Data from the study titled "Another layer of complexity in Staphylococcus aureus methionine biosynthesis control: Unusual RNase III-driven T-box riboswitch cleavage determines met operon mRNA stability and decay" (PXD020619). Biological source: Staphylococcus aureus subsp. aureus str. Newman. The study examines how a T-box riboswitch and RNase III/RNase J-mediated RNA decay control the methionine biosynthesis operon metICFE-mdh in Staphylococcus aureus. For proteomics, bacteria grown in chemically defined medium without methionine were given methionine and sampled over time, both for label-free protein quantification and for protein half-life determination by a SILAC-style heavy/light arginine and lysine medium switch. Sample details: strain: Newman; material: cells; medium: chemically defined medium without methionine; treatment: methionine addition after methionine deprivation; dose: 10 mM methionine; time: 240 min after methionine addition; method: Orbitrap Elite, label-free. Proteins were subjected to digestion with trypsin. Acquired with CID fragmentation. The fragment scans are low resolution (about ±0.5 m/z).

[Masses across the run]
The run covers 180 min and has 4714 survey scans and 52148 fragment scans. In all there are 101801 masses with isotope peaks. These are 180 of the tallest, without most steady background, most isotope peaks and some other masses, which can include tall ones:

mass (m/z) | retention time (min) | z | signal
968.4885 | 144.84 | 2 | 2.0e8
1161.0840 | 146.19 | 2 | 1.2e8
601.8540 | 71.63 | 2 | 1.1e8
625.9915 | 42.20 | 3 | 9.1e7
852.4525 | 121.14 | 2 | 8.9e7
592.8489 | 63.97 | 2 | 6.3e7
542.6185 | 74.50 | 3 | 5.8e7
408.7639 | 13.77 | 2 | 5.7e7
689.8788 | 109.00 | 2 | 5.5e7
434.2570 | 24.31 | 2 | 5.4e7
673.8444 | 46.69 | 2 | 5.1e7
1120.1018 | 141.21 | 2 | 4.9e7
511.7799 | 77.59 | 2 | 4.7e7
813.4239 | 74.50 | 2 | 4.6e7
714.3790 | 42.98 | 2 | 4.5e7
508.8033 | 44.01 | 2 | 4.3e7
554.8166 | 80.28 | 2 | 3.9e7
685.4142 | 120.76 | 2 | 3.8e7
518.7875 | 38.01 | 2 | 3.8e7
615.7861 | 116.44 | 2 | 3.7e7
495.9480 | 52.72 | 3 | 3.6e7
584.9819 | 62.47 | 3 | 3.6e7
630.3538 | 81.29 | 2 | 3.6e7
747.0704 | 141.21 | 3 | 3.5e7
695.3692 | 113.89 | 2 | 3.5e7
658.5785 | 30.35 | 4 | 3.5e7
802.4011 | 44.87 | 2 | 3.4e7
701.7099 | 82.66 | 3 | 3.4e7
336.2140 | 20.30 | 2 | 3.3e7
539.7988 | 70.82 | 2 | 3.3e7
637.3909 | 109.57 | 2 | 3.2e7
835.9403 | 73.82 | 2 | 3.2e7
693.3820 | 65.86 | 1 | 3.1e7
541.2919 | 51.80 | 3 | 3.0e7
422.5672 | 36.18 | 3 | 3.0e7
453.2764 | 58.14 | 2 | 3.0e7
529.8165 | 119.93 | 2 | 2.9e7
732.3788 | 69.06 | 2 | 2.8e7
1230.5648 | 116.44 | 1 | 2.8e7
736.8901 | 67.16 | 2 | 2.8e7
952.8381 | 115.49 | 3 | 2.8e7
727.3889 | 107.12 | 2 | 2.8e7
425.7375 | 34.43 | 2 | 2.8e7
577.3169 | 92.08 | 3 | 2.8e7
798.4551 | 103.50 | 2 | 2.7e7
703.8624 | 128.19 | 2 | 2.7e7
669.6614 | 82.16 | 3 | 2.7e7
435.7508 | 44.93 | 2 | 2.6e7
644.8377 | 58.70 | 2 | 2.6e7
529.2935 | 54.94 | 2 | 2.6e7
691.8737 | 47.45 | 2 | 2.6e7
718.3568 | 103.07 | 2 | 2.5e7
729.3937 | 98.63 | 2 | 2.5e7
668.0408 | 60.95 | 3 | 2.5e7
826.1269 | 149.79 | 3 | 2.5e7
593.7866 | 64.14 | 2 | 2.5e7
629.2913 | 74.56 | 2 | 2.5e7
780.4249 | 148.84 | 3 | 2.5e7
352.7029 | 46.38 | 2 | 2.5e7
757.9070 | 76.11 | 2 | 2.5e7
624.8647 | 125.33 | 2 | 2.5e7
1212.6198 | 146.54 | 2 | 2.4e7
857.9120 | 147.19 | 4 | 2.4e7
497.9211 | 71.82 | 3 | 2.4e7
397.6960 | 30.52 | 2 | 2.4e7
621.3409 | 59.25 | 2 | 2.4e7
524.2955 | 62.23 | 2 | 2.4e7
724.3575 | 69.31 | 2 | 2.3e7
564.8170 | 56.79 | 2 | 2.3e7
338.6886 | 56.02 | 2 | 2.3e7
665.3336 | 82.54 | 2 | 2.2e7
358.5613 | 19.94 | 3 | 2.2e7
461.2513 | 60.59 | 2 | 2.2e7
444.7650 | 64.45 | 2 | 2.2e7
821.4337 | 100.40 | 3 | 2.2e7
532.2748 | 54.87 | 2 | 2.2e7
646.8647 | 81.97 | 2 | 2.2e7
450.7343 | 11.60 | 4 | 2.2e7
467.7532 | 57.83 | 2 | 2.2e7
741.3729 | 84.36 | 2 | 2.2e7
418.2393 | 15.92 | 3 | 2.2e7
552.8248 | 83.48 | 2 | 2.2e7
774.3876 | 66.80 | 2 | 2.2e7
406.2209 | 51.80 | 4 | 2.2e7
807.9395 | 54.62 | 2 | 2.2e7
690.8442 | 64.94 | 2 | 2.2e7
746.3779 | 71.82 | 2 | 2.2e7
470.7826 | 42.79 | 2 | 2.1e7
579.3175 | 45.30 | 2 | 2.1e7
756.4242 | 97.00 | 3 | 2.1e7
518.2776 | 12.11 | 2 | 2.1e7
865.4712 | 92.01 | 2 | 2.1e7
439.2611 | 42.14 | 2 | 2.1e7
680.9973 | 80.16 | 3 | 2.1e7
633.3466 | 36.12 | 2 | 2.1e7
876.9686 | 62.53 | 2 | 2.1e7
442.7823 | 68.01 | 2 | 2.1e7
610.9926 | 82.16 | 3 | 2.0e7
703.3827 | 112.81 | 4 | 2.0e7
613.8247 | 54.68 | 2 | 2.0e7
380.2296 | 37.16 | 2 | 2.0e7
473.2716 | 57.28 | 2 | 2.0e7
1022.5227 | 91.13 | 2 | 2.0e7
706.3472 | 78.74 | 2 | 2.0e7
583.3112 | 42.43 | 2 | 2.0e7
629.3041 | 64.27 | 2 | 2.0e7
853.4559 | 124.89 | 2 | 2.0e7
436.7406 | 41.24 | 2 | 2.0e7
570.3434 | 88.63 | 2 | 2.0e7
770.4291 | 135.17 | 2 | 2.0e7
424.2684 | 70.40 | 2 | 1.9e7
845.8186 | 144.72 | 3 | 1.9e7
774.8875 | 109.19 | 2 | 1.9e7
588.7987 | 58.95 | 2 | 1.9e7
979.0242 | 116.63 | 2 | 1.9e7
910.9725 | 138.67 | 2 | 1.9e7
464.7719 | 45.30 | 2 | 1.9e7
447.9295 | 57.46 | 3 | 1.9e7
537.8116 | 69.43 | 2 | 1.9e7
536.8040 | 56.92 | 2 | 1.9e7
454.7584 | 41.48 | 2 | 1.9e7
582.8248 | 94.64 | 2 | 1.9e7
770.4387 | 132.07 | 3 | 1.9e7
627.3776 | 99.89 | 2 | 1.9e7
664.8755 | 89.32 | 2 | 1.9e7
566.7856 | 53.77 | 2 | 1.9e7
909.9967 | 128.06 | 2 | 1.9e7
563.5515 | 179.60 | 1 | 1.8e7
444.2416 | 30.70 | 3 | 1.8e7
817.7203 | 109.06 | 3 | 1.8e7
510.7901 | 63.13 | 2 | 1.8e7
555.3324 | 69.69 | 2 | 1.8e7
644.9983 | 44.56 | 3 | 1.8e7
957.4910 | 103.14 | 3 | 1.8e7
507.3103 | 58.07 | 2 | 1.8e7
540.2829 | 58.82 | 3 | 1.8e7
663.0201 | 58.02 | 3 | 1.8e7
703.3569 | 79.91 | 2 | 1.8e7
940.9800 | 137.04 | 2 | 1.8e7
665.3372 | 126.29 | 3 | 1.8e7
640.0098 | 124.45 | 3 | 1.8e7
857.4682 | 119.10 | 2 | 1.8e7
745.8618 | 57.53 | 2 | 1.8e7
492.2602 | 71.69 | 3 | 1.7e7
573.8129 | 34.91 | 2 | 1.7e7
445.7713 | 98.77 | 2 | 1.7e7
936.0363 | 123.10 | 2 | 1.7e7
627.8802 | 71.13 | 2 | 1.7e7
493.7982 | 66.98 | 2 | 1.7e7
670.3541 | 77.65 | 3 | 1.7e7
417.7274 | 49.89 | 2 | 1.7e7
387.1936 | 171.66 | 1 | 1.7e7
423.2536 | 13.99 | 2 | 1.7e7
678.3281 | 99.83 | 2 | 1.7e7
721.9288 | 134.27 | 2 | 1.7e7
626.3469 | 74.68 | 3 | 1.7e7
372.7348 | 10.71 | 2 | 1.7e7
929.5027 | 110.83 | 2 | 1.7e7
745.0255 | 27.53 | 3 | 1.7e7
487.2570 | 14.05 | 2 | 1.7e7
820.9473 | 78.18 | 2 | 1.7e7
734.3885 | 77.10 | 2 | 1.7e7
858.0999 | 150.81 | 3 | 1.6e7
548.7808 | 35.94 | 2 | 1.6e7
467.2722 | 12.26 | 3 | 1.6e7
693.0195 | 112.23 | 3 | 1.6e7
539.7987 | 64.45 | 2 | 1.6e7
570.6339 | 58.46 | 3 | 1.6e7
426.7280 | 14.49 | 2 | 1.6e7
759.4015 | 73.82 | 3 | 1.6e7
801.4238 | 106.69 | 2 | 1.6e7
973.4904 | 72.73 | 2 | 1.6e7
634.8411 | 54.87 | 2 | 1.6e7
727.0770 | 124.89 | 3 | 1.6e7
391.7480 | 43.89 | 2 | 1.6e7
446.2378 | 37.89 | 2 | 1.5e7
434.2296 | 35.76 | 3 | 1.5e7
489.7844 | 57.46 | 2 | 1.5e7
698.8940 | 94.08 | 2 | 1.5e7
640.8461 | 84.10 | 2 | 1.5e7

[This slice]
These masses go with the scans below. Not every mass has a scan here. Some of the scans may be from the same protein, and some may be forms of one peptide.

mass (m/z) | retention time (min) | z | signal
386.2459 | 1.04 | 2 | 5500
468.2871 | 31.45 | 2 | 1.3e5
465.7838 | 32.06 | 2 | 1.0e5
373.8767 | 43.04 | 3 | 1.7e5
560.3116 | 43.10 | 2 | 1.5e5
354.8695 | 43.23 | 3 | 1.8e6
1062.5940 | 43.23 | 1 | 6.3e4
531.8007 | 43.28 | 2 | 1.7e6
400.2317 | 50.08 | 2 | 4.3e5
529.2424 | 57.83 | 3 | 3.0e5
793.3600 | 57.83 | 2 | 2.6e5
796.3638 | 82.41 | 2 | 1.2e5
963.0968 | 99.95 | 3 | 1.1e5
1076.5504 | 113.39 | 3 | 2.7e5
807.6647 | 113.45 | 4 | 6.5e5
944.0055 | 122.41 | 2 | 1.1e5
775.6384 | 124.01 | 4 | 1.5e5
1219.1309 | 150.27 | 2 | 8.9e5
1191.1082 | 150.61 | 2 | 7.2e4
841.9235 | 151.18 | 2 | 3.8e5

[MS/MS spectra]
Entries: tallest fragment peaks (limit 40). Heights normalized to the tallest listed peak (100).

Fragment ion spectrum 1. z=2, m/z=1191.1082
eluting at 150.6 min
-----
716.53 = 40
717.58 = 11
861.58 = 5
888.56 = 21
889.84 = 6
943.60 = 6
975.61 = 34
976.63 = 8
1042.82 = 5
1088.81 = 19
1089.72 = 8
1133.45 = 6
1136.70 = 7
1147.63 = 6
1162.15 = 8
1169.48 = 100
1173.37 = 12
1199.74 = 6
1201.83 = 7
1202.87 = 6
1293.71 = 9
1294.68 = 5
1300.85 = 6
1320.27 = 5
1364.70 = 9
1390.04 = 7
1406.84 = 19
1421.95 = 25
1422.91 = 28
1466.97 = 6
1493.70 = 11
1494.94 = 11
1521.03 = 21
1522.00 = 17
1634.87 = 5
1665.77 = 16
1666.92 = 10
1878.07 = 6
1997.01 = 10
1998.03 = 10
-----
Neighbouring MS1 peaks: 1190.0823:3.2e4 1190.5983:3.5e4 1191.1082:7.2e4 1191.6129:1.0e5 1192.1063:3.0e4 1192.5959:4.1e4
Rank 1: GYNAVN(+0.98)QIVGYLLSGDPAYIPR - speculative or GYN(+0.98)AVNQIVGYLLSGDPAYIPR - speculative or GYNAVNQ(+0.98)IVGYLLSGDPAYIPR - speculative
The site of the modification is ambiguous.
Source protein: UPF0297 protein NWMN_1518 (NWMN_1518, A6QHF8)
Peak assignments for the first candidate:
-----
716.53 = 40 "y6"
717.58 = 11 "y6 iso1"
861.58 = 5 "b8"
888.56 = 21 "y8"
889.84 = 6 "unknown"
943.60 = 6 "b9-NH3"
975.61 = 34 "y9"
976.63 = 8 "y9 iso1"
1042.82 = 5 "unknown"
1088.81 = 19 "y10"
1089.72 = 8 "y10 iso1"
1133.45 = 6 "unknown"
1136.70 = 7 "unknown"
1147.63 = 6 "unknown"
1162.15 = 8 "unknown"
1169.48 = 100 "unknown"
1173.37 = 12 "unknown"
1199.74 = 6 "unknown"
1201.83 = 7 "y11"
1202.87 = 6 "y11 iso1"
1293.71 = 9 "b12"
1294.68 = 5 "b12 iso1"
1300.85 = 6 "unknown"
1320.27 = 5 "unknown"
1364.70 = 9 "y12"
1390.04 = 7 "unknown"
1406.84 = 19 "b13"
1421.95 = 25 "y13"
1422.91 = 28 "y13 iso1"
1466.97 = 6 "unknown"
1493.70 = 11 "b14"
1494.94 = 11 "unknown"
1521.03 = 21 "y14"
1522.00 = 17 "y14 iso1"
1634.87 = 5 "unknown"
1665.77 = 16 "b16"
1666.92 = 10 "b16 iso1"
1878.07 = 6 "unknown"
1997.01 = 10 "b19"
1998.03 = 10 "b19 iso1"
-----

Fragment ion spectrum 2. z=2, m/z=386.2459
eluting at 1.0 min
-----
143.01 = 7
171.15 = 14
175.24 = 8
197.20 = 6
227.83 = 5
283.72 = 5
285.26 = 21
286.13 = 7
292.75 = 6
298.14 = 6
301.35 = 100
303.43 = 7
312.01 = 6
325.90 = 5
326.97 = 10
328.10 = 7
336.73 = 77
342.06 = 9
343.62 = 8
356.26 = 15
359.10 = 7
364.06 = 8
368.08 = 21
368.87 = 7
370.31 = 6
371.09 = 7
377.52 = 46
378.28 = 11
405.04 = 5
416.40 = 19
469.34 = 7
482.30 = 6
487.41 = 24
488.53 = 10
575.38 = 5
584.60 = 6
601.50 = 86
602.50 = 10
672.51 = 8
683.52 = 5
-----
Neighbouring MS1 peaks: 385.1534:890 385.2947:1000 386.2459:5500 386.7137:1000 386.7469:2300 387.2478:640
Rank 1: VANAIKR - firm
Source protein: Hit-family protein involved in cell-cycle regulation (NWMN_1729, A0A0H3K8Y9)
Peak assignments:
-----
143.01 = 7 "unknown"
171.15 = 14 "b2"
175.24 = 8 "y1"
197.20 = 6 "unknown"
227.83 = 5 "unknown"
283.72 = 5 "unknown"
285.26 = 21 "b3"
286.13 = 7 "unknown"
292.75 = 6 "unknown"
298.14 = 6 "unknown"
301.35 = 100 "y5++"
303.43 = 7 "y2"
312.01 = 6 "unknown"
325.90 = 5 "unknown"
326.97 = 10 "unknown"
328.10 = 7 "unknown"
336.73 = 77 "y6++"
342.06 = 9 "unknown"
343.62 = 8 "unknown"
356.26 = 15 "b4"
359.10 = 7 "unknown"
364.06 = 8 "unknown"
368.08 = 21 "unknown"
368.87 = 7 "unknown"
370.31 = 6 "unknown"
371.09 = 7 "unknown"
377.52 = 46 "p-H2O++"
378.28 = 11 "unknown"
405.04 = 5 "unknown"
416.40 = 19 "y3"
469.34 = 7 "b5"
482.30 = 6 "unknown"
487.41 = 24 "y4"
488.53 = 10 "y4 iso1"
575.38 = 5 "unknown"
584.60 = 6 "unknown"
601.50 = 86 "y5"
602.50 = 10 "y5 iso1"
672.51 = 8 "y6"
683.52 = 5 "unknown"
-----

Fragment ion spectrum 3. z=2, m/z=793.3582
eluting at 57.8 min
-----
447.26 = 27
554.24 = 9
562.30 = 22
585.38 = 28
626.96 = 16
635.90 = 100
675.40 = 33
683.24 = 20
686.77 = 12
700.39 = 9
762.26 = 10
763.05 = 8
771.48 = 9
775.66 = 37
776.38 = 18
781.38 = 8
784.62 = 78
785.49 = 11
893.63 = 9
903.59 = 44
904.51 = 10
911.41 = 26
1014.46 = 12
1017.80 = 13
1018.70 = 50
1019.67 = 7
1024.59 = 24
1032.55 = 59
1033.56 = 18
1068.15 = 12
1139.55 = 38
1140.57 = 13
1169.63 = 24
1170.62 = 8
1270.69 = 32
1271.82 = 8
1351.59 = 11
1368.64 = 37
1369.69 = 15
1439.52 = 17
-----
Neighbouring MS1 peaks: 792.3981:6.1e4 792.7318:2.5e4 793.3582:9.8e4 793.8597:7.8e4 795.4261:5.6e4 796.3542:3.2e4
Rank 1: WETHEDILDNDAK - firm
Source protein: Hit-family protein involved in cell-cycle regulation (NWMN_1729, A0A0H3K8Y9)
Peak assignments:
-----
447.26 = 27 "y4"
554.24 = 9 "b4"
562.30 = 22 "y5"
585.38 = 28 "y10++"
626.96 = 16 "y11-H2O++"
635.90 = 100 "y11++"
675.40 = 33 "y6"
683.24 = 20 "b5"
686.77 = 12 "unknown"
700.39 = 9 "y12++"
762.26 = 10 "unknown"
763.05 = 8 "unknown"
771.48 = 9 "y7-NH3"
775.66 = 37 "unknown"
776.38 = 18 "unknown"
781.38 = 8 "unknown"
784.62 = 78 "p-H2O++"
785.49 = 11 "unknown"
893.63 = 9 "unknown"
903.59 = 44 "y8"
904.51 = 10 "y8 iso1"
911.41 = 26 "b7"
1014.46 = 12 "y9-H2O"
1017.80 = 13 "unknown"
1018.70 = 50 "unknown"
1019.67 = 7 "unknown"
1024.59 = 24 "b8"
1032.55 = 59 "y9"
1033.56 = 18 "y9 iso1"
1068.15 = 12 "unknown"
1139.55 = 38 "b9"
1140.57 = 13 "b9 iso1"
1169.63 = 24 "y10"
1170.62 = 8 "y10 iso1"
1270.69 = 32 "y11"
1271.82 = 8 "y11 iso1"
1351.59 = 11 "b11-NH3"
1368.64 = 37 "b11"
1369.69 = 15 "b11 iso1"
1439.52 = 17 "b12"
-----

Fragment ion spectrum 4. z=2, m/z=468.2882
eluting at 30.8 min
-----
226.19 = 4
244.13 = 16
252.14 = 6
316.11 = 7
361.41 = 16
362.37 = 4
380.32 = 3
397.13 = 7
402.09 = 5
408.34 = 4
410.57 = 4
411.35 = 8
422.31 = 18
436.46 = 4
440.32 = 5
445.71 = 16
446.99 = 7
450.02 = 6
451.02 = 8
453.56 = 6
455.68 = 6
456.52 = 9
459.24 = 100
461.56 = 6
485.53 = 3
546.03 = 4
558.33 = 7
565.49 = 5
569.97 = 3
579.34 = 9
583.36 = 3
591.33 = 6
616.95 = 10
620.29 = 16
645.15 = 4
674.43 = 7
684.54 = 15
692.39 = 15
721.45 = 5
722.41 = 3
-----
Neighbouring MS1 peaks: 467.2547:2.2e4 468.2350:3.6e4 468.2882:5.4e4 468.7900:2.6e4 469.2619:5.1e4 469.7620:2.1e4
Rank 1: (+57.02)-GHTLLIPK - fair or GH(+57.02)TLLIPK - speculative
The site of the modification is ambiguous.
Source protein: Hit-family protein involved in cell-cycle regulation (NWMN_1729, A0A0H3K8Y9)
Peak assignments for the first candidate:
-----
226.19 = 4 "y2-H2O"
244.13 = 16 "y2"
252.14 = 6 "b2"
316.11 = 7 "unknown"
361.41 = 16 "unknown"
362.37 = 4 "unknown"
380.32 = 3 "unknown"
397.13 = 7 "unknown"
402.09 = 5 "unknown"
408.34 = 4 "unknown"
410.57 = 4 "unknown"
411.35 = 8 "y7++"
422.31 = 18 "unknown"
436.46 = 4 "unknown"
440.32 = 5 "unknown"
445.71 = 16 "unknown"
446.99 = 7 "unknown"
450.02 = 6 "unknown"
451.02 = 8 "unknown"
453.56 = 6 "unknown"
455.68 = 6 "unknown"
456.52 = 9 "unknown"
459.24 = 100 "p-H2O++"
461.56 = 6 "unknown"
485.53 = 3 "unknown"
546.03 = 4 "unknown"
558.33 = 7 "unknown"
565.49 = 5 "unknown"
569.97 = 3 "unknown"
579.34 = 9 "b5"
583.36 = 3 "y5"
591.33 = 6 "unknown"
616.95 = 10 "unknown"
620.29 = 16 "unknown"
645.15 = 4 "unknown"
674.43 = 7 "b6-H2O"
684.54 = 15 "y6"
692.39 = 15 "b6"
721.45 = 5 "unknown"
722.41 = 3 "unknown"
-----

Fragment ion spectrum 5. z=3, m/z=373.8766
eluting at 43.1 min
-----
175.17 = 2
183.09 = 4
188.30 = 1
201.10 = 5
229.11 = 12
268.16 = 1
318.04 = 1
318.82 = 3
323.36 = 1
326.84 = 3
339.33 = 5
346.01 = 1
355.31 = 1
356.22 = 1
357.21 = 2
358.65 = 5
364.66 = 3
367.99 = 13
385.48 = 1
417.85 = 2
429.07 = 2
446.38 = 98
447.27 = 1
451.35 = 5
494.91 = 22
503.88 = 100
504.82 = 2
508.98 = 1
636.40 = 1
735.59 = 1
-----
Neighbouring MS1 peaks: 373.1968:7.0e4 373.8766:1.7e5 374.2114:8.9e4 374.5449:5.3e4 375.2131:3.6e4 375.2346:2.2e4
Rank 1: IDGVVK(+57.02)FER - good
Source protein: Large ribosomal subunit protein bL27 (rpmA, A6QHI7)
Peak assignments:
-----
175.17 = 2 "unknown"
183.09 = 4 "unknown"
188.30 = 1 "unknown"
201.10 = 5 "a2"
229.11 = 12 "b2"
268.16 = 1 "unknown"
318.04 = 1 "unknown"
318.82 = 3 "y4++"
323.36 = 1 "unknown"
326.84 = 3 "unknown"
339.33 = 5 "unknown"
346.01 = 1 "unknown"
355.31 = 1 "unknown"
356.22 = 1 "unknown"
357.21 = 2 "unknown"
358.65 = 5 "unknown"
364.66 = 3 "unknown"
367.99 = 13 "unknown"
385.48 = 1 "unknown"
417.85 = 2 "y6++"
429.07 = 2 "unknown"
446.38 = 98 "y7++"
447.27 = 1 "unknown"
451.35 = 5 "y3"
494.91 = 22 "y8-H2O++"
503.88 = 100 "y8++"
504.82 = 2 "unknown"
508.98 = 1 "unknown"
636.40 = 1 "unknown"
735.59 = 1 "unknown"
-----

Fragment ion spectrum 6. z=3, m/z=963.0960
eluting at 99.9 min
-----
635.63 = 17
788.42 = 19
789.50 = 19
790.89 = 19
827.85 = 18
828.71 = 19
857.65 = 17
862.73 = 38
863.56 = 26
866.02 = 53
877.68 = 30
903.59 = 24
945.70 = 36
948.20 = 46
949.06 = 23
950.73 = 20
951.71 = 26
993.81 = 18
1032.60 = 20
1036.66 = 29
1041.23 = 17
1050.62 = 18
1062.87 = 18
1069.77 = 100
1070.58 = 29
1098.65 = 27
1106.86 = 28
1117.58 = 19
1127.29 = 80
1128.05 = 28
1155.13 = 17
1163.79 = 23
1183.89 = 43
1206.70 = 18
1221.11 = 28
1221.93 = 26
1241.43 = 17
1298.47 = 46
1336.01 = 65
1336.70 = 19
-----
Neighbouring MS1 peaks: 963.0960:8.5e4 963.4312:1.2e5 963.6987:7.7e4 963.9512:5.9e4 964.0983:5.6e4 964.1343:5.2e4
Rank 1: YENDIDGFGYKWETHEDILDNDAK - firm
Source protein: Hit-family protein involved in cell-cycle regulation (NWMN_1729, A0A0H3K8Y9)
Peak assignments:
-----
635.63 = 17 "unknown"
788.42 = 19 "y7"
789.50 = 19 "y20+++ or b7-H2O"
790.89 = 19 "unknown"
827.85 = 18 "y21+++"
828.71 = 19 "unknown"
857.65 = 17 "y14++"
862.73 = 38 "unknown"
863.56 = 26 "unknown"
866.02 = 53 "y22+++"
877.68 = 30 "unknown"
903.59 = 24 "y8"
945.70 = 36 "unknown"
948.20 = 46 "unknown"
949.06 = 23 "unknown"
950.73 = 20 "unknown"
951.71 = 26 "unknown"
993.81 = 18 "unknown"
1032.60 = 20 "y9"
1036.66 = 29 "unknown"
1041.23 = 17 "y17++"
1050.62 = 18 "b17++"
1062.87 = 18 "unknown"
1069.77 = 100 "y18++"
1070.58 = 29 "unknown"
1098.65 = 27 "unknown"
1106.86 = 28 "b18++"
1117.58 = 19 "unknown"
1127.29 = 80 "y19++"
1128.05 = 28 "unknown"
1155.13 = 17 "unknown"
1163.79 = 23 "b19++"
1183.89 = 43 "y20++"
1206.70 = 18 "unknown"
1221.11 = 28 "b20++"
1221.93 = 26 "unknown"
1241.43 = 17 "y21++"
1298.47 = 46 "y22++"
1336.01 = 65 "b22++"
1336.70 = 19 "unknown"
-----

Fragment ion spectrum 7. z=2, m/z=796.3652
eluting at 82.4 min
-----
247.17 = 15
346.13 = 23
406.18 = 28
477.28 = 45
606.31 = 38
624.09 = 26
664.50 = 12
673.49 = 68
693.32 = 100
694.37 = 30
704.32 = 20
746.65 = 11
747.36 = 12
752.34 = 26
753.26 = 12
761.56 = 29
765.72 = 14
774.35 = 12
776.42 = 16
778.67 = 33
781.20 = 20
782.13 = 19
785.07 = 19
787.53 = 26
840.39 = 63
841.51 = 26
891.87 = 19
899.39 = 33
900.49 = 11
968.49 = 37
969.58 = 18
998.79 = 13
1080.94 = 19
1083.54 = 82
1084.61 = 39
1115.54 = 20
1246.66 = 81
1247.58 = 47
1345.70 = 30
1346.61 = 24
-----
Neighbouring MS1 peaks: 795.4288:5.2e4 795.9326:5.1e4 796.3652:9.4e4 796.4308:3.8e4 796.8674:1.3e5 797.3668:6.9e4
Rank 1: VFVYDQFSEAC(+57.02)AR - firm
Source protein: Ornithine cyclodeaminase (sbnB, A0A0H3K9Y6)
Peak assignments:
-----
247.17 = 15 "b2"
346.13 = 23 "b3"
406.18 = 28 "y3"
477.28 = 45 "y4"
606.31 = 38 "y5"
624.09 = 26 "y10++"
664.50 = 12 "y11-H2O++"
673.49 = 68 "y11++"
693.32 = 100 "y6"
694.37 = 30 "y6 iso1"
704.32 = 20 "unknown"
746.65 = 11 "unknown"
747.36 = 12 "unknown"
752.34 = 26 "b6"
753.26 = 12 "b6 iso1"
761.56 = 29 "unknown"
765.72 = 14 "unknown"
774.35 = 12 "unknown"
776.42 = 16 "unknown"
778.67 = 33 "unknown"
781.20 = 20 "unknown"
782.13 = 19 "unknown"
785.07 = 19 "unknown"
787.53 = 26 "p-H2O++"
840.39 = 63 "y7"
841.51 = 26 "y7 iso1"
891.87 = 19 "unknown"
899.39 = 33 "b7"
900.49 = 11 "b7 iso1"
968.49 = 37 "y8"
969.58 = 18 "y8 iso1"
998.79 = 13 "unknown"
1080.94 = 19 "unknown"
1083.54 = 82 "y9"
1084.61 = 39 "y9 iso1"
1115.54 = 20 "b9"
1246.66 = 81 "y10"
1247.58 = 47 "y10 iso1"
1345.70 = 30 "y11"
1346.61 = 24 "b11"
-----

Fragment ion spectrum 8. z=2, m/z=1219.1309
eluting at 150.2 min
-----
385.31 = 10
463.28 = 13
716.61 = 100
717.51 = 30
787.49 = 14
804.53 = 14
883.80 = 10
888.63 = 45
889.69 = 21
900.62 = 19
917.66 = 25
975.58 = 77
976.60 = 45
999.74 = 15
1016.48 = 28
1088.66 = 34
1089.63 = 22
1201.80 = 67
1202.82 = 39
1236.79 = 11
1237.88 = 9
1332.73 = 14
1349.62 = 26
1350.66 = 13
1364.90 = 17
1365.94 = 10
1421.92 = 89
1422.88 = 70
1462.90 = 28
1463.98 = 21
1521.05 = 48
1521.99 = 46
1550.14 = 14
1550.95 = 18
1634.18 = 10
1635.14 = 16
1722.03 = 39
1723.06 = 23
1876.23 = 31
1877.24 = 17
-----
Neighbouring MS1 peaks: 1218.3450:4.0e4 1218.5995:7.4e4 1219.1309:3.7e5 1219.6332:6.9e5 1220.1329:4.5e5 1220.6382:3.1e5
Rank 1: (+57.02)-GYNAVNQIVGYLLSGDPAYIPR - tentative
Source protein: UPF0297 protein NWMN_1518 (NWMN_1518, A6QHF8), if the peptide is right
Peak assignments:
-----
385.31 = 10 "y3"
463.28 = 13 "b4"
716.61 = 100 "y6"
717.51 = 30 "y6 iso1"
787.49 = 14 "b7-NH3"
804.53 = 14 "b7"
883.80 = 10 "unknown"
888.63 = 45 "y8"
889.69 = 21 "y8 iso1"
900.62 = 19 "b8-NH3"
917.66 = 25 "b8"
975.58 = 77 "y9"
976.60 = 45 "y9 iso1"
999.74 = 15 "b9-NH3"
1016.48 = 28 "b9"
1088.66 = 34 "y10"
1089.63 = 22 "y10 iso1"
1201.80 = 67 "y11"
1202.82 = 39 "y11 iso1"
1236.79 = 11 "b11"
1237.88 = 9 "b11 iso1"
1332.73 = 14 "b12-NH3"
1349.62 = 26 "unknown"
1350.66 = 13 "unknown"
1364.90 = 17 "y12"
1365.94 = 10 "y12 iso1"
1421.92 = 89 "y13"
1422.88 = 70 "y13 iso1"
1462.90 = 28 "b13"
1463.98 = 21 "b13 iso1"
1521.05 = 48 "y14"
1521.99 = 46 "y14 iso1"
1550.14 = 14 "b14"
1550.95 = 18 "unknown"
1634.18 = 10 "y15"
1635.14 = 16 "unknown"
1722.03 = 39 "b16"
1723.06 = 23 "b16 iso1"
1876.23 = 31 "y17"
1877.24 = 17 "y17 iso1"
-----

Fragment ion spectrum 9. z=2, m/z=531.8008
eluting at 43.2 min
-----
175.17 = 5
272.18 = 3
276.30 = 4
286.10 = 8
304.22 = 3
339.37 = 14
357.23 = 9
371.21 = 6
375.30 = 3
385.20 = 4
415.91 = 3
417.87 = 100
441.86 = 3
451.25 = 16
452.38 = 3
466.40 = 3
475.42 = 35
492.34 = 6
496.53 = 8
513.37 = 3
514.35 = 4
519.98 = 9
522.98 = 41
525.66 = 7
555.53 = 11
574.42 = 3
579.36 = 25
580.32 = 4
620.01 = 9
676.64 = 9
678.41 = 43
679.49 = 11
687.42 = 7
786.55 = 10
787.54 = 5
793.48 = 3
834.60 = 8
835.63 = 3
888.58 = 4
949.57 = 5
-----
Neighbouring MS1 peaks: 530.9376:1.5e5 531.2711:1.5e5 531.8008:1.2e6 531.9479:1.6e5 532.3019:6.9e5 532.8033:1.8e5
Compared with scan 5, this peptide measures about 57.02 Da lighter. The peaks in common include scan 5's y3. Shifted by that mass, divided by the ion's charge: that scan's y7++ to 417.87, y8++ to 475.42.
Rank 1: IDGVVKFER - firm
Source protein: Large ribosomal subunit protein bL27 (rpmA, A6QHI7)
Peak assignments:
-----
175.17 = 5 "y1"
272.18 = 3 "unknown"
276.30 = 4 "unknown"
286.10 = 8 "b3"
304.22 = 3 "y2"
339.37 = 14 "unknown"
357.23 = 9 "a4"
371.21 = 6 "unknown"
375.30 = 3 "unknown"
385.20 = 4 "b4"
415.91 = 3 "unknown"
417.87 = 100 "y7++"
441.86 = 3 "unknown"
451.25 = 16 "y3"
452.38 = 3 "y3 iso1"
466.40 = 3 "unknown"
475.42 = 35 "y8++"
492.34 = 6 "unknown"
496.53 = 8 "unknown"
513.37 = 3 "unknown"
514.35 = 4 "unknown"
519.98 = 9 "unknown"
522.98 = 41 "p-H2O++"
525.66 = 7 "unknown"
555.53 = 11 "unknown"
574.42 = 3 "unknown"
579.36 = 25 "y4"
580.32 = 4 "y4 iso1"
620.01 = 9 "unknown"
676.64 = 9 "unknown"
678.41 = 43 "y5"
679.49 = 11 "y5 iso1"
687.42 = 7 "unknown"
786.55 = 10 "unknown"
787.54 = 5 "unknown"
793.48 = 3 "unknown"
834.60 = 8 "y7"
835.63 = 3 "y7 iso1"
888.58 = 4 "b8"
949.57 = 5 "y8"
-----

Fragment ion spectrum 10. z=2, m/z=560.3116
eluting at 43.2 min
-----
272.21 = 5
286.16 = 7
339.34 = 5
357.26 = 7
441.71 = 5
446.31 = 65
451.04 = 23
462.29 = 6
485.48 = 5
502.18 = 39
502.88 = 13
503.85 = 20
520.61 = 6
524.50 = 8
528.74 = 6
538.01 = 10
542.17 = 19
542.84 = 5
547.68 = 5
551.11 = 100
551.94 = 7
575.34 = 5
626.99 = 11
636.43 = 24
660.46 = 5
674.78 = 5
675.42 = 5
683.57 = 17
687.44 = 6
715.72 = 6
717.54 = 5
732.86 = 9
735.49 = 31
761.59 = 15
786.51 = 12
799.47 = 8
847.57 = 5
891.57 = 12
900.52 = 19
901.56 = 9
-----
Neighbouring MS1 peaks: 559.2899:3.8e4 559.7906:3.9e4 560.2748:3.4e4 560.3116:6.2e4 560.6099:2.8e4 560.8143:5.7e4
Compared with scan 9, the neutral mass is about 57.02 Da heavier. Shifted by that mass, divided by the ion's charge: scan 9's y4 to 636.43, y5 to 735.49, y7 to 891.57, y7++ to 446.31, y8++ to 503.85.
Rank 1: IDGVVK(+57.02)FER - fair
Source protein: Large ribosomal subunit protein bL27 (rpmA, A6QHI7), if the peptide is right
Peak assignments:
-----
272.21 = 5 "unknown"
286.16 = 7 "unknown"
339.34 = 5 "unknown"
357.26 = 7 "a4"
441.71 = 5 "unknown"
446.31 = 65 "y7++"
451.04 = 23 "unknown"
462.29 = 6 "unknown"
485.48 = 5 "unknown"
502.18 = 39 "unknown"
502.88 = 13 "unknown"
503.85 = 20 "y8++"
520.61 = 6 "unknown"
524.50 = 8 "unknown"
528.74 = 6 "unknown"
538.01 = 10 "unknown"
542.17 = 19 "unknown"
542.84 = 5 "unknown"
547.68 = 5 "unknown"
551.11 = 100 "p-H2O++"
551.94 = 7 "unknown"
575.34 = 5 "unknown"
626.99 = 11 "unknown"
636.43 = 24 "y4"
660.46 = 5 "unknown"
674.78 = 5 "unknown"
675.42 = 5 "unknown"
683.57 = 17 "unknown"
687.44 = 6 "unknown"
715.72 = 6 "unknown"
717.54 = 5 "y5-H2O"
732.86 = 9 "unknown"
735.49 = 31 "y5"
761.59 = 15 "unknown"
786.51 = 12 "unknown"
799.47 = 8 "b7-NH3"
847.57 = 5 "unknown"
891.57 = 12 "y7"
900.52 = 19 "unknown"
901.56 = 9 "unknown"
-----

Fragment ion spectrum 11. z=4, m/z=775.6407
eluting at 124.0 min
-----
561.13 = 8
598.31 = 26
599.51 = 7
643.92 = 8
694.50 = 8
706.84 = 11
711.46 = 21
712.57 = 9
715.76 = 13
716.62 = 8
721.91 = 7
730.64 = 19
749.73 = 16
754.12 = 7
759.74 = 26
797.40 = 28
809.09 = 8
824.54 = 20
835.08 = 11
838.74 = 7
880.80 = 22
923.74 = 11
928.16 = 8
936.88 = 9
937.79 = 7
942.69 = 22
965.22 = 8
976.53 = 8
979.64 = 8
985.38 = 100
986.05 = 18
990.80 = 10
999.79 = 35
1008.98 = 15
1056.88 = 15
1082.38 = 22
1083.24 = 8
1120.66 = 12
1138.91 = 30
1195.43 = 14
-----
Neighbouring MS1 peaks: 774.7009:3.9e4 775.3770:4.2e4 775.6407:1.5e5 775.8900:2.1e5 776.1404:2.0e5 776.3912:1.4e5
Rank 1: LEHQDRIDIPELPEDAGSFLIIHQGEQ - good
Source protein: RNA binding protein involved in ribosome maturation (rapA, A0A7I0YLW8)
Peak assignments:
-----
561.13 = 8 "b9++"
598.31 = 26 "y5"
599.51 = 7 "unknown"
643.92 = 8 "b17+++"
694.50 = 8 "y6-NH3"
706.84 = 11 "unknown"
711.46 = 21 "y6"
712.57 = 9 "y6 iso1"
715.76 = 13 "unknown"
716.62 = 8 "unknown"
721.91 = 7 "unknown"
730.64 = 19 "b12++"
749.73 = 16 "unknown"
754.12 = 7 "unknown"
759.74 = 26 "b20+++"
797.40 = 28 "b21+++"
809.09 = 8 "unknown"
824.54 = 20 "y7"
835.08 = 11 "unknown"
838.74 = 7 "unknown"
880.80 = 22 "b23+++"
923.74 = 11 "unknown"
928.16 = 8 "unknown"
936.88 = 9 "b16++"
937.79 = 7 "unknown"
942.69 = 22 "unknown"
965.22 = 8 "b17++"
976.53 = 8 "unknown"
979.64 = 8 "unknown"
985.38 = 100 "b26+++"
986.05 = 18 "unknown"
990.80 = 10 "y18++"
999.79 = 35 "b18-H2O++"
1008.98 = 15 "b18++"
1056.88 = 15 "unknown"
1082.38 = 22 "b19++"
1083.24 = 8 "unknown"
1120.66 = 12 "b9"
1138.91 = 30 "b20++"
1195.43 = 14 "b21++"
-----

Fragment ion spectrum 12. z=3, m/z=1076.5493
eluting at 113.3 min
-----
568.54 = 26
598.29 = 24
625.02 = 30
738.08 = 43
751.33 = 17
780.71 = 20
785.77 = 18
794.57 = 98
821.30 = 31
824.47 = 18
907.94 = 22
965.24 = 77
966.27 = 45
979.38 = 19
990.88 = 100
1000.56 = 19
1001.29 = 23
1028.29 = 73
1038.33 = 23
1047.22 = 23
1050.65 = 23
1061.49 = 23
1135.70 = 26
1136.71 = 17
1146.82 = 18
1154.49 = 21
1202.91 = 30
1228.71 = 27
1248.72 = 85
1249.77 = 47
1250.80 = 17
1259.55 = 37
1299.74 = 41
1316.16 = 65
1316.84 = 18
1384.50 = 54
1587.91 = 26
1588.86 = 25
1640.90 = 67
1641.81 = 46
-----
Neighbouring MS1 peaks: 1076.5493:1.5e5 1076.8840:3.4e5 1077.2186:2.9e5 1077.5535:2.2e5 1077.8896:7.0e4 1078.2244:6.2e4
Relative to scan 11, this peptide measures about 128.09 Da heavier. The peaks in common include scan 11's y5, y7 and y18++. Shifted by that mass, divided by the ion's charge: scan 11's b9 to 1248.72 (b10 here), b9++ to 625.02 (b10++ here), b12++ to 794.57 (b13++ here), b16++ to 1000.56 (b17++ here), b20++ to 1202.91 (b21++ here).
Rank 1: KLEHQDRIDIPELPEDAGSFLIIHQGEQ - good
Source protein: RNA binding protein involved in ribosome maturation (rapA, A0A7I0YLW8)
Peak assignments:
-----
568.54 = 26 "b9++"
598.29 = 24 "y5"
625.02 = 30 "b10++"
738.08 = 43 "b12++"
751.33 = 17 "b6"
780.71 = 20 "unknown"
785.77 = 18 "unknown"
794.57 = 98 "b13++"
821.30 = 31 "y15++"
824.47 = 18 "y7"
907.94 = 22 "b15++ or y24+++"
965.24 = 77 "b16++"
966.27 = 45 "unknown"
979.38 = 19 "unknown"
990.88 = 100 "y18++"
1000.56 = 19 "b17++"
1001.29 = 23 "unknown"
1028.29 = 73 "unknown"
1038.33 = 23 "y19-H2O++"
1047.22 = 23 "y19++"
1050.65 = 23 "unknown"
1061.49 = 23 "unknown"
1135.70 = 26 "b9"
1136.71 = 17 "b9 iso1"
1146.82 = 18 "unknown"
1154.49 = 21 "unknown"
1202.91 = 30 "b21++"
1228.71 = 27 "y11"
1248.72 = 85 "b10"
1249.77 = 47 "b10 iso1"
1250.80 = 17 "unknown"
1259.55 = 37 "b22++"
1299.74 = 41 "y12"
1316.16 = 65 "b23++"
1316.84 = 18 "unknown"
1384.50 = 54 "b24++"
1587.91 = 26 "b13"
1588.86 = 25 "b13 iso1"
1640.90 = 67 "y15"
1641.81 = 46 "y15 iso1"
-----

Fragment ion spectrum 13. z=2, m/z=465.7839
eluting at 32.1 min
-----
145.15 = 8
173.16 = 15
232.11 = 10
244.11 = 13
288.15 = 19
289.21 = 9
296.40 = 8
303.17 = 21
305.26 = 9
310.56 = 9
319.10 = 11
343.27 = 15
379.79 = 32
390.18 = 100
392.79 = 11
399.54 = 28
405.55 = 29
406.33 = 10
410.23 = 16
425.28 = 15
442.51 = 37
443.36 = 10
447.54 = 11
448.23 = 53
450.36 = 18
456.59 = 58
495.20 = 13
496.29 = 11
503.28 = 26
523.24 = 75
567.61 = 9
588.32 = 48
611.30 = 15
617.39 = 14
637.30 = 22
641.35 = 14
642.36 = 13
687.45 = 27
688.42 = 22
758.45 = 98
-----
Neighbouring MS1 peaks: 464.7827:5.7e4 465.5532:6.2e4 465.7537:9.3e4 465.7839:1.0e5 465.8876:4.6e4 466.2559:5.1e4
Rank 1: TAAVSVIAAK - good
Source protein: Ornithine cyclodeaminase (sbnB, A0A0H3K9Y6)
Peak assignments:
-----
145.15 = 8 "a2"
173.16 = 15 "b2"
232.11 = 10 "unknown"
244.11 = 13 "b3"
288.15 = 19 "unknown"
289.21 = 9 "y3"
296.40 = 8 "unknown"
303.17 = 21 "unknown"
305.26 = 9 "unknown"
310.56 = 9 "unknown"
319.10 = 11 "unknown"
343.27 = 15 "b4"
379.79 = 32 "y8++"
390.18 = 100 "unknown"
392.79 = 11 "unknown"
399.54 = 28 "unknown"
405.55 = 29 "unknown"
406.33 = 10 "unknown"
410.23 = 16 "unknown"
425.28 = 15 "unknown"
442.51 = 37 "unknown"
443.36 = 10 "unknown"
447.54 = 11 "unknown"
448.23 = 53 "unknown"
450.36 = 18 "unknown"
456.59 = 58 "p-H2O++"
495.20 = 13 "unknown"
496.29 = 11 "unknown"
503.28 = 26 "unknown"
523.24 = 75 "unknown"
567.61 = 9 "unknown"
588.32 = 48 "y6"
611.30 = 15 "unknown"
617.39 = 14 "unknown"
637.30 = 22 "unknown"
641.35 = 14 "unknown"
642.36 = 13 "unknown"
687.45 = 27 "y7"
688.42 = 22 "unknown"
758.45 = 98 "y8"
-----

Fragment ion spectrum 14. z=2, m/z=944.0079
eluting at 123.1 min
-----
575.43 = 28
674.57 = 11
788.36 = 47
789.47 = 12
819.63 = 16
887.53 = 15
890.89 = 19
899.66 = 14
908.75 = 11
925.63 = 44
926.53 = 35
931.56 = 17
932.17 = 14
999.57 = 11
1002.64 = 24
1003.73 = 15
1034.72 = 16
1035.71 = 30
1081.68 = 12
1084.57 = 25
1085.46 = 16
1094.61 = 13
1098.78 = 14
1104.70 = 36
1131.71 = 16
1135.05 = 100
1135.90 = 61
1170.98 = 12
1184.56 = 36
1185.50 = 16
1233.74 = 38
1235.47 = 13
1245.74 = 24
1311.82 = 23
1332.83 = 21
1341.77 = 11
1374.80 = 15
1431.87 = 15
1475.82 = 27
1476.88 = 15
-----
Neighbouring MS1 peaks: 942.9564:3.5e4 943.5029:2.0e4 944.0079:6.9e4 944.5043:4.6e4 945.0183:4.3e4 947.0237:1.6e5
Rank 1: VLVVTENEDVNVELSAR as its M+1 isotope - good
Source protein: Large ribosomal subunit protein uL4 (rplD, A6QJ91)
Peak assignments:
-----
575.43 = 28 "y5"
674.57 = 11 "y6"
788.36 = 47 "y7 or y14++"
789.47 = 12 "unknown"
819.63 = 16 "unknown"
887.53 = 15 "y8"
890.89 = 19 "unknown"
899.66 = 14 "unknown"
908.75 = 11 "unknown"
925.63 = 44 "unknown"
926.53 = 35 "unknown"
931.56 = 17 "unknown"
932.17 = 14 "unknown"
999.57 = 11 "b9"
1002.64 = 24 "y9"
1003.73 = 15 "y9 iso1"
1034.72 = 16 "unknown"
1035.71 = 30 "unknown"
1081.68 = 12 "b10-NH3"
1084.57 = 25 "unknown"
1085.46 = 16 "unknown"
1094.61 = 13 "unknown"
1098.78 = 14 "b10"
1104.70 = 36 "unknown"
1131.71 = 16 "y10"
1135.05 = 100 "unknown"
1135.90 = 61 "unknown"
1170.98 = 12 "unknown"
1184.56 = 36 "unknown"
1185.50 = 16 "unknown"
1233.74 = 38 "unknown"
1235.47 = 13 "unknown"
1245.74 = 24 "y11"
1311.82 = 23 "b12"
1332.83 = 21 "unknown"
1341.77 = 11 "unknown"
1374.80 = 15 "y12"
1431.87 = 15 "unknown"
1475.82 = 27 "y13"
1476.88 = 15 "y13 iso1"
-----

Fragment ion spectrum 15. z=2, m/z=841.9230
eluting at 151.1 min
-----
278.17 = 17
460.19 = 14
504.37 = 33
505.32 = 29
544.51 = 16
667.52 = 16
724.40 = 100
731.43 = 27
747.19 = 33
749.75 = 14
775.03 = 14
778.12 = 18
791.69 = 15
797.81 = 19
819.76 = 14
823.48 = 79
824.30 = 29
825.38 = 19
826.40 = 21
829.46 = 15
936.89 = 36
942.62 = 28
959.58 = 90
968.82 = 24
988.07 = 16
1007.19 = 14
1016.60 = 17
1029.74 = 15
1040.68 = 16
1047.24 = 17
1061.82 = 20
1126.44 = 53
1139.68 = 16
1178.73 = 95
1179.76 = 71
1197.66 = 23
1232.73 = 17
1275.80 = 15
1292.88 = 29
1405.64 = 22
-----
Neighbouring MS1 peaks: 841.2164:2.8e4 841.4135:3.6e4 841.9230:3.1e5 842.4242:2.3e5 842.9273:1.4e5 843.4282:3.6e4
Rank 1: GYNAVNQIVGYLLSGD - firm
Source protein: UPF0297 protein NWMN_1518 (NWMN_1518, A6QHF8)
Peak assignments:
-----
278.17 = 17 "y3"
460.19 = 14 "unknown"
504.37 = 33 "y5"
505.32 = 29 "b5"
544.51 = 16 "unknown"
667.52 = 16 "y6"
724.40 = 100 "y7"
731.43 = 27 "unknown"
747.19 = 33 "unknown"
749.75 = 14 "unknown"
775.03 = 14 "unknown"
778.12 = 18 "unknown"
791.69 = 15 "unknown"
797.81 = 19 "unknown"
819.76 = 14 "unknown"
823.48 = 79 "y8"
824.30 = 29 "y8 iso1"
825.38 = 19 "unknown"
826.40 = 21 "unknown"
829.46 = 15 "unknown"
936.89 = 36 "unknown"
942.62 = 28 "b9-NH3"
959.58 = 90 "b9"
968.82 = 24 "unknown"
988.07 = 16 "unknown"
1007.19 = 14 "unknown"
1016.60 = 17 "b10"
1029.74 = 15 "unknown"
1040.68 = 16 "unknown"
1047.24 = 17 "unknown"
1061.82 = 20 "unknown"
1126.44 = 53 "unknown"
1139.68 = 16 "unknown"
1178.73 = 95 "y11"
1179.76 = 71 "unknown"
1197.66 = 23 "unknown"
1232.73 = 17 "unknown"
1275.80 = 15 "b12-NH3"
1292.88 = 29 "b12"
1405.64 = 22 "unknown"
-----

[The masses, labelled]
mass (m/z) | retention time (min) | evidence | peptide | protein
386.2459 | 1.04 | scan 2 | VANAIKR | Hit-family protein involved in cell-cycle regulation (A0A0H3K8Y9)
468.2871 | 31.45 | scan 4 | (+57.02)-GHTLLIPK (site uncertain) | Hit-family protein involved in cell-cycle regulation (A0A0H3K8Y9)
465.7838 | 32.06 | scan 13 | TAAVSVIAAK | sbnB
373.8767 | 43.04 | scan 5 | IDGVVK(+57.02)FER | rpmA
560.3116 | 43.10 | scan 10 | IDGVVK(+57.02)FER (uncertain) | rpmA, if the peptide is right
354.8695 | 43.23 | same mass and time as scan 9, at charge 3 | IDGVVKFER | rpmA
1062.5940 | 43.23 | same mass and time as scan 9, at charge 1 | IDGVVKFER | rpmA
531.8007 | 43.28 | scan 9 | IDGVVKFER | rpmA
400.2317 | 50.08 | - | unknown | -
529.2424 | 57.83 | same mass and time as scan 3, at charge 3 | WETHEDILDNDAK | Hit-family protein involved in cell-cycle regulation (A0A0H3K8Y9)
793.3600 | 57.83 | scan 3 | WETHEDILDNDAK | Hit-family protein involved in cell-cycle regulation (A0A0H3K8Y9)
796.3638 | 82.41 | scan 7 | VFVYDQFSEAC(+57.02)AR | sbnB
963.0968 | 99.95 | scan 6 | YENDIDGFGYKWETHEDILDNDAK | Hit-family protein involved in cell-cycle regulation (A0A0H3K8Y9)
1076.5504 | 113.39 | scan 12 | KLEHQDRIDIPELPEDAGSFLIIHQGEQ | rapA
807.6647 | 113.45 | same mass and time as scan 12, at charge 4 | KLEHQDRIDIPELPEDAGSFLIIHQGEQ | rapA
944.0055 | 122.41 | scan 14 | VLVVTENEDVNVELSAR as its M+1 isotope | rplD
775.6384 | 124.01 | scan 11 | LEHQDRIDIPELPEDAGSFLIIHQGEQ | rapA
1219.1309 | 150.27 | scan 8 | (+57.02)-GYNAVNQIVGYLLSGDPAYIPR (uncertain) | NWMN_1518, if the peptide is right
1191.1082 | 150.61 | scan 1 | GYNAVN(+0.98)QIVGYLLSGDPAYIPR (site uncertain) | NWMN_1518
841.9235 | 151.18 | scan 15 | GYNAVNQIVGYLLSGD | NWMN_1518

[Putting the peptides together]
- Scans 1 and 15: 2 peptides of UPF0297 protein NWMN_1518 (NWMN_1518, A6QHF8). These scans cover residues 35-56 of its 86 residues. Scan 8 may belong here too.
- Scans 2, 3, 4 and 6: 4 peptides of Hit-family protein involved in cell-cycle regulation (NWMN_1729, A0A0H3K8Y9). These scans cover residues 37-44, 68-74 and 106-129 of its 140 residues.
- Scans 7 and 13: 2 peptides of Ornithine cyclodeaminase (sbnB, A0A0H3K9Y6). These scans cover residues 123-132 and 168-180 of its 336 residues.
- Scans 11 and 12: 2 peptides of RNA binding protein involved in ribosome maturation (rapA, A0A7I0YLW8). These scans cover residues 51-78 of its 78 residues.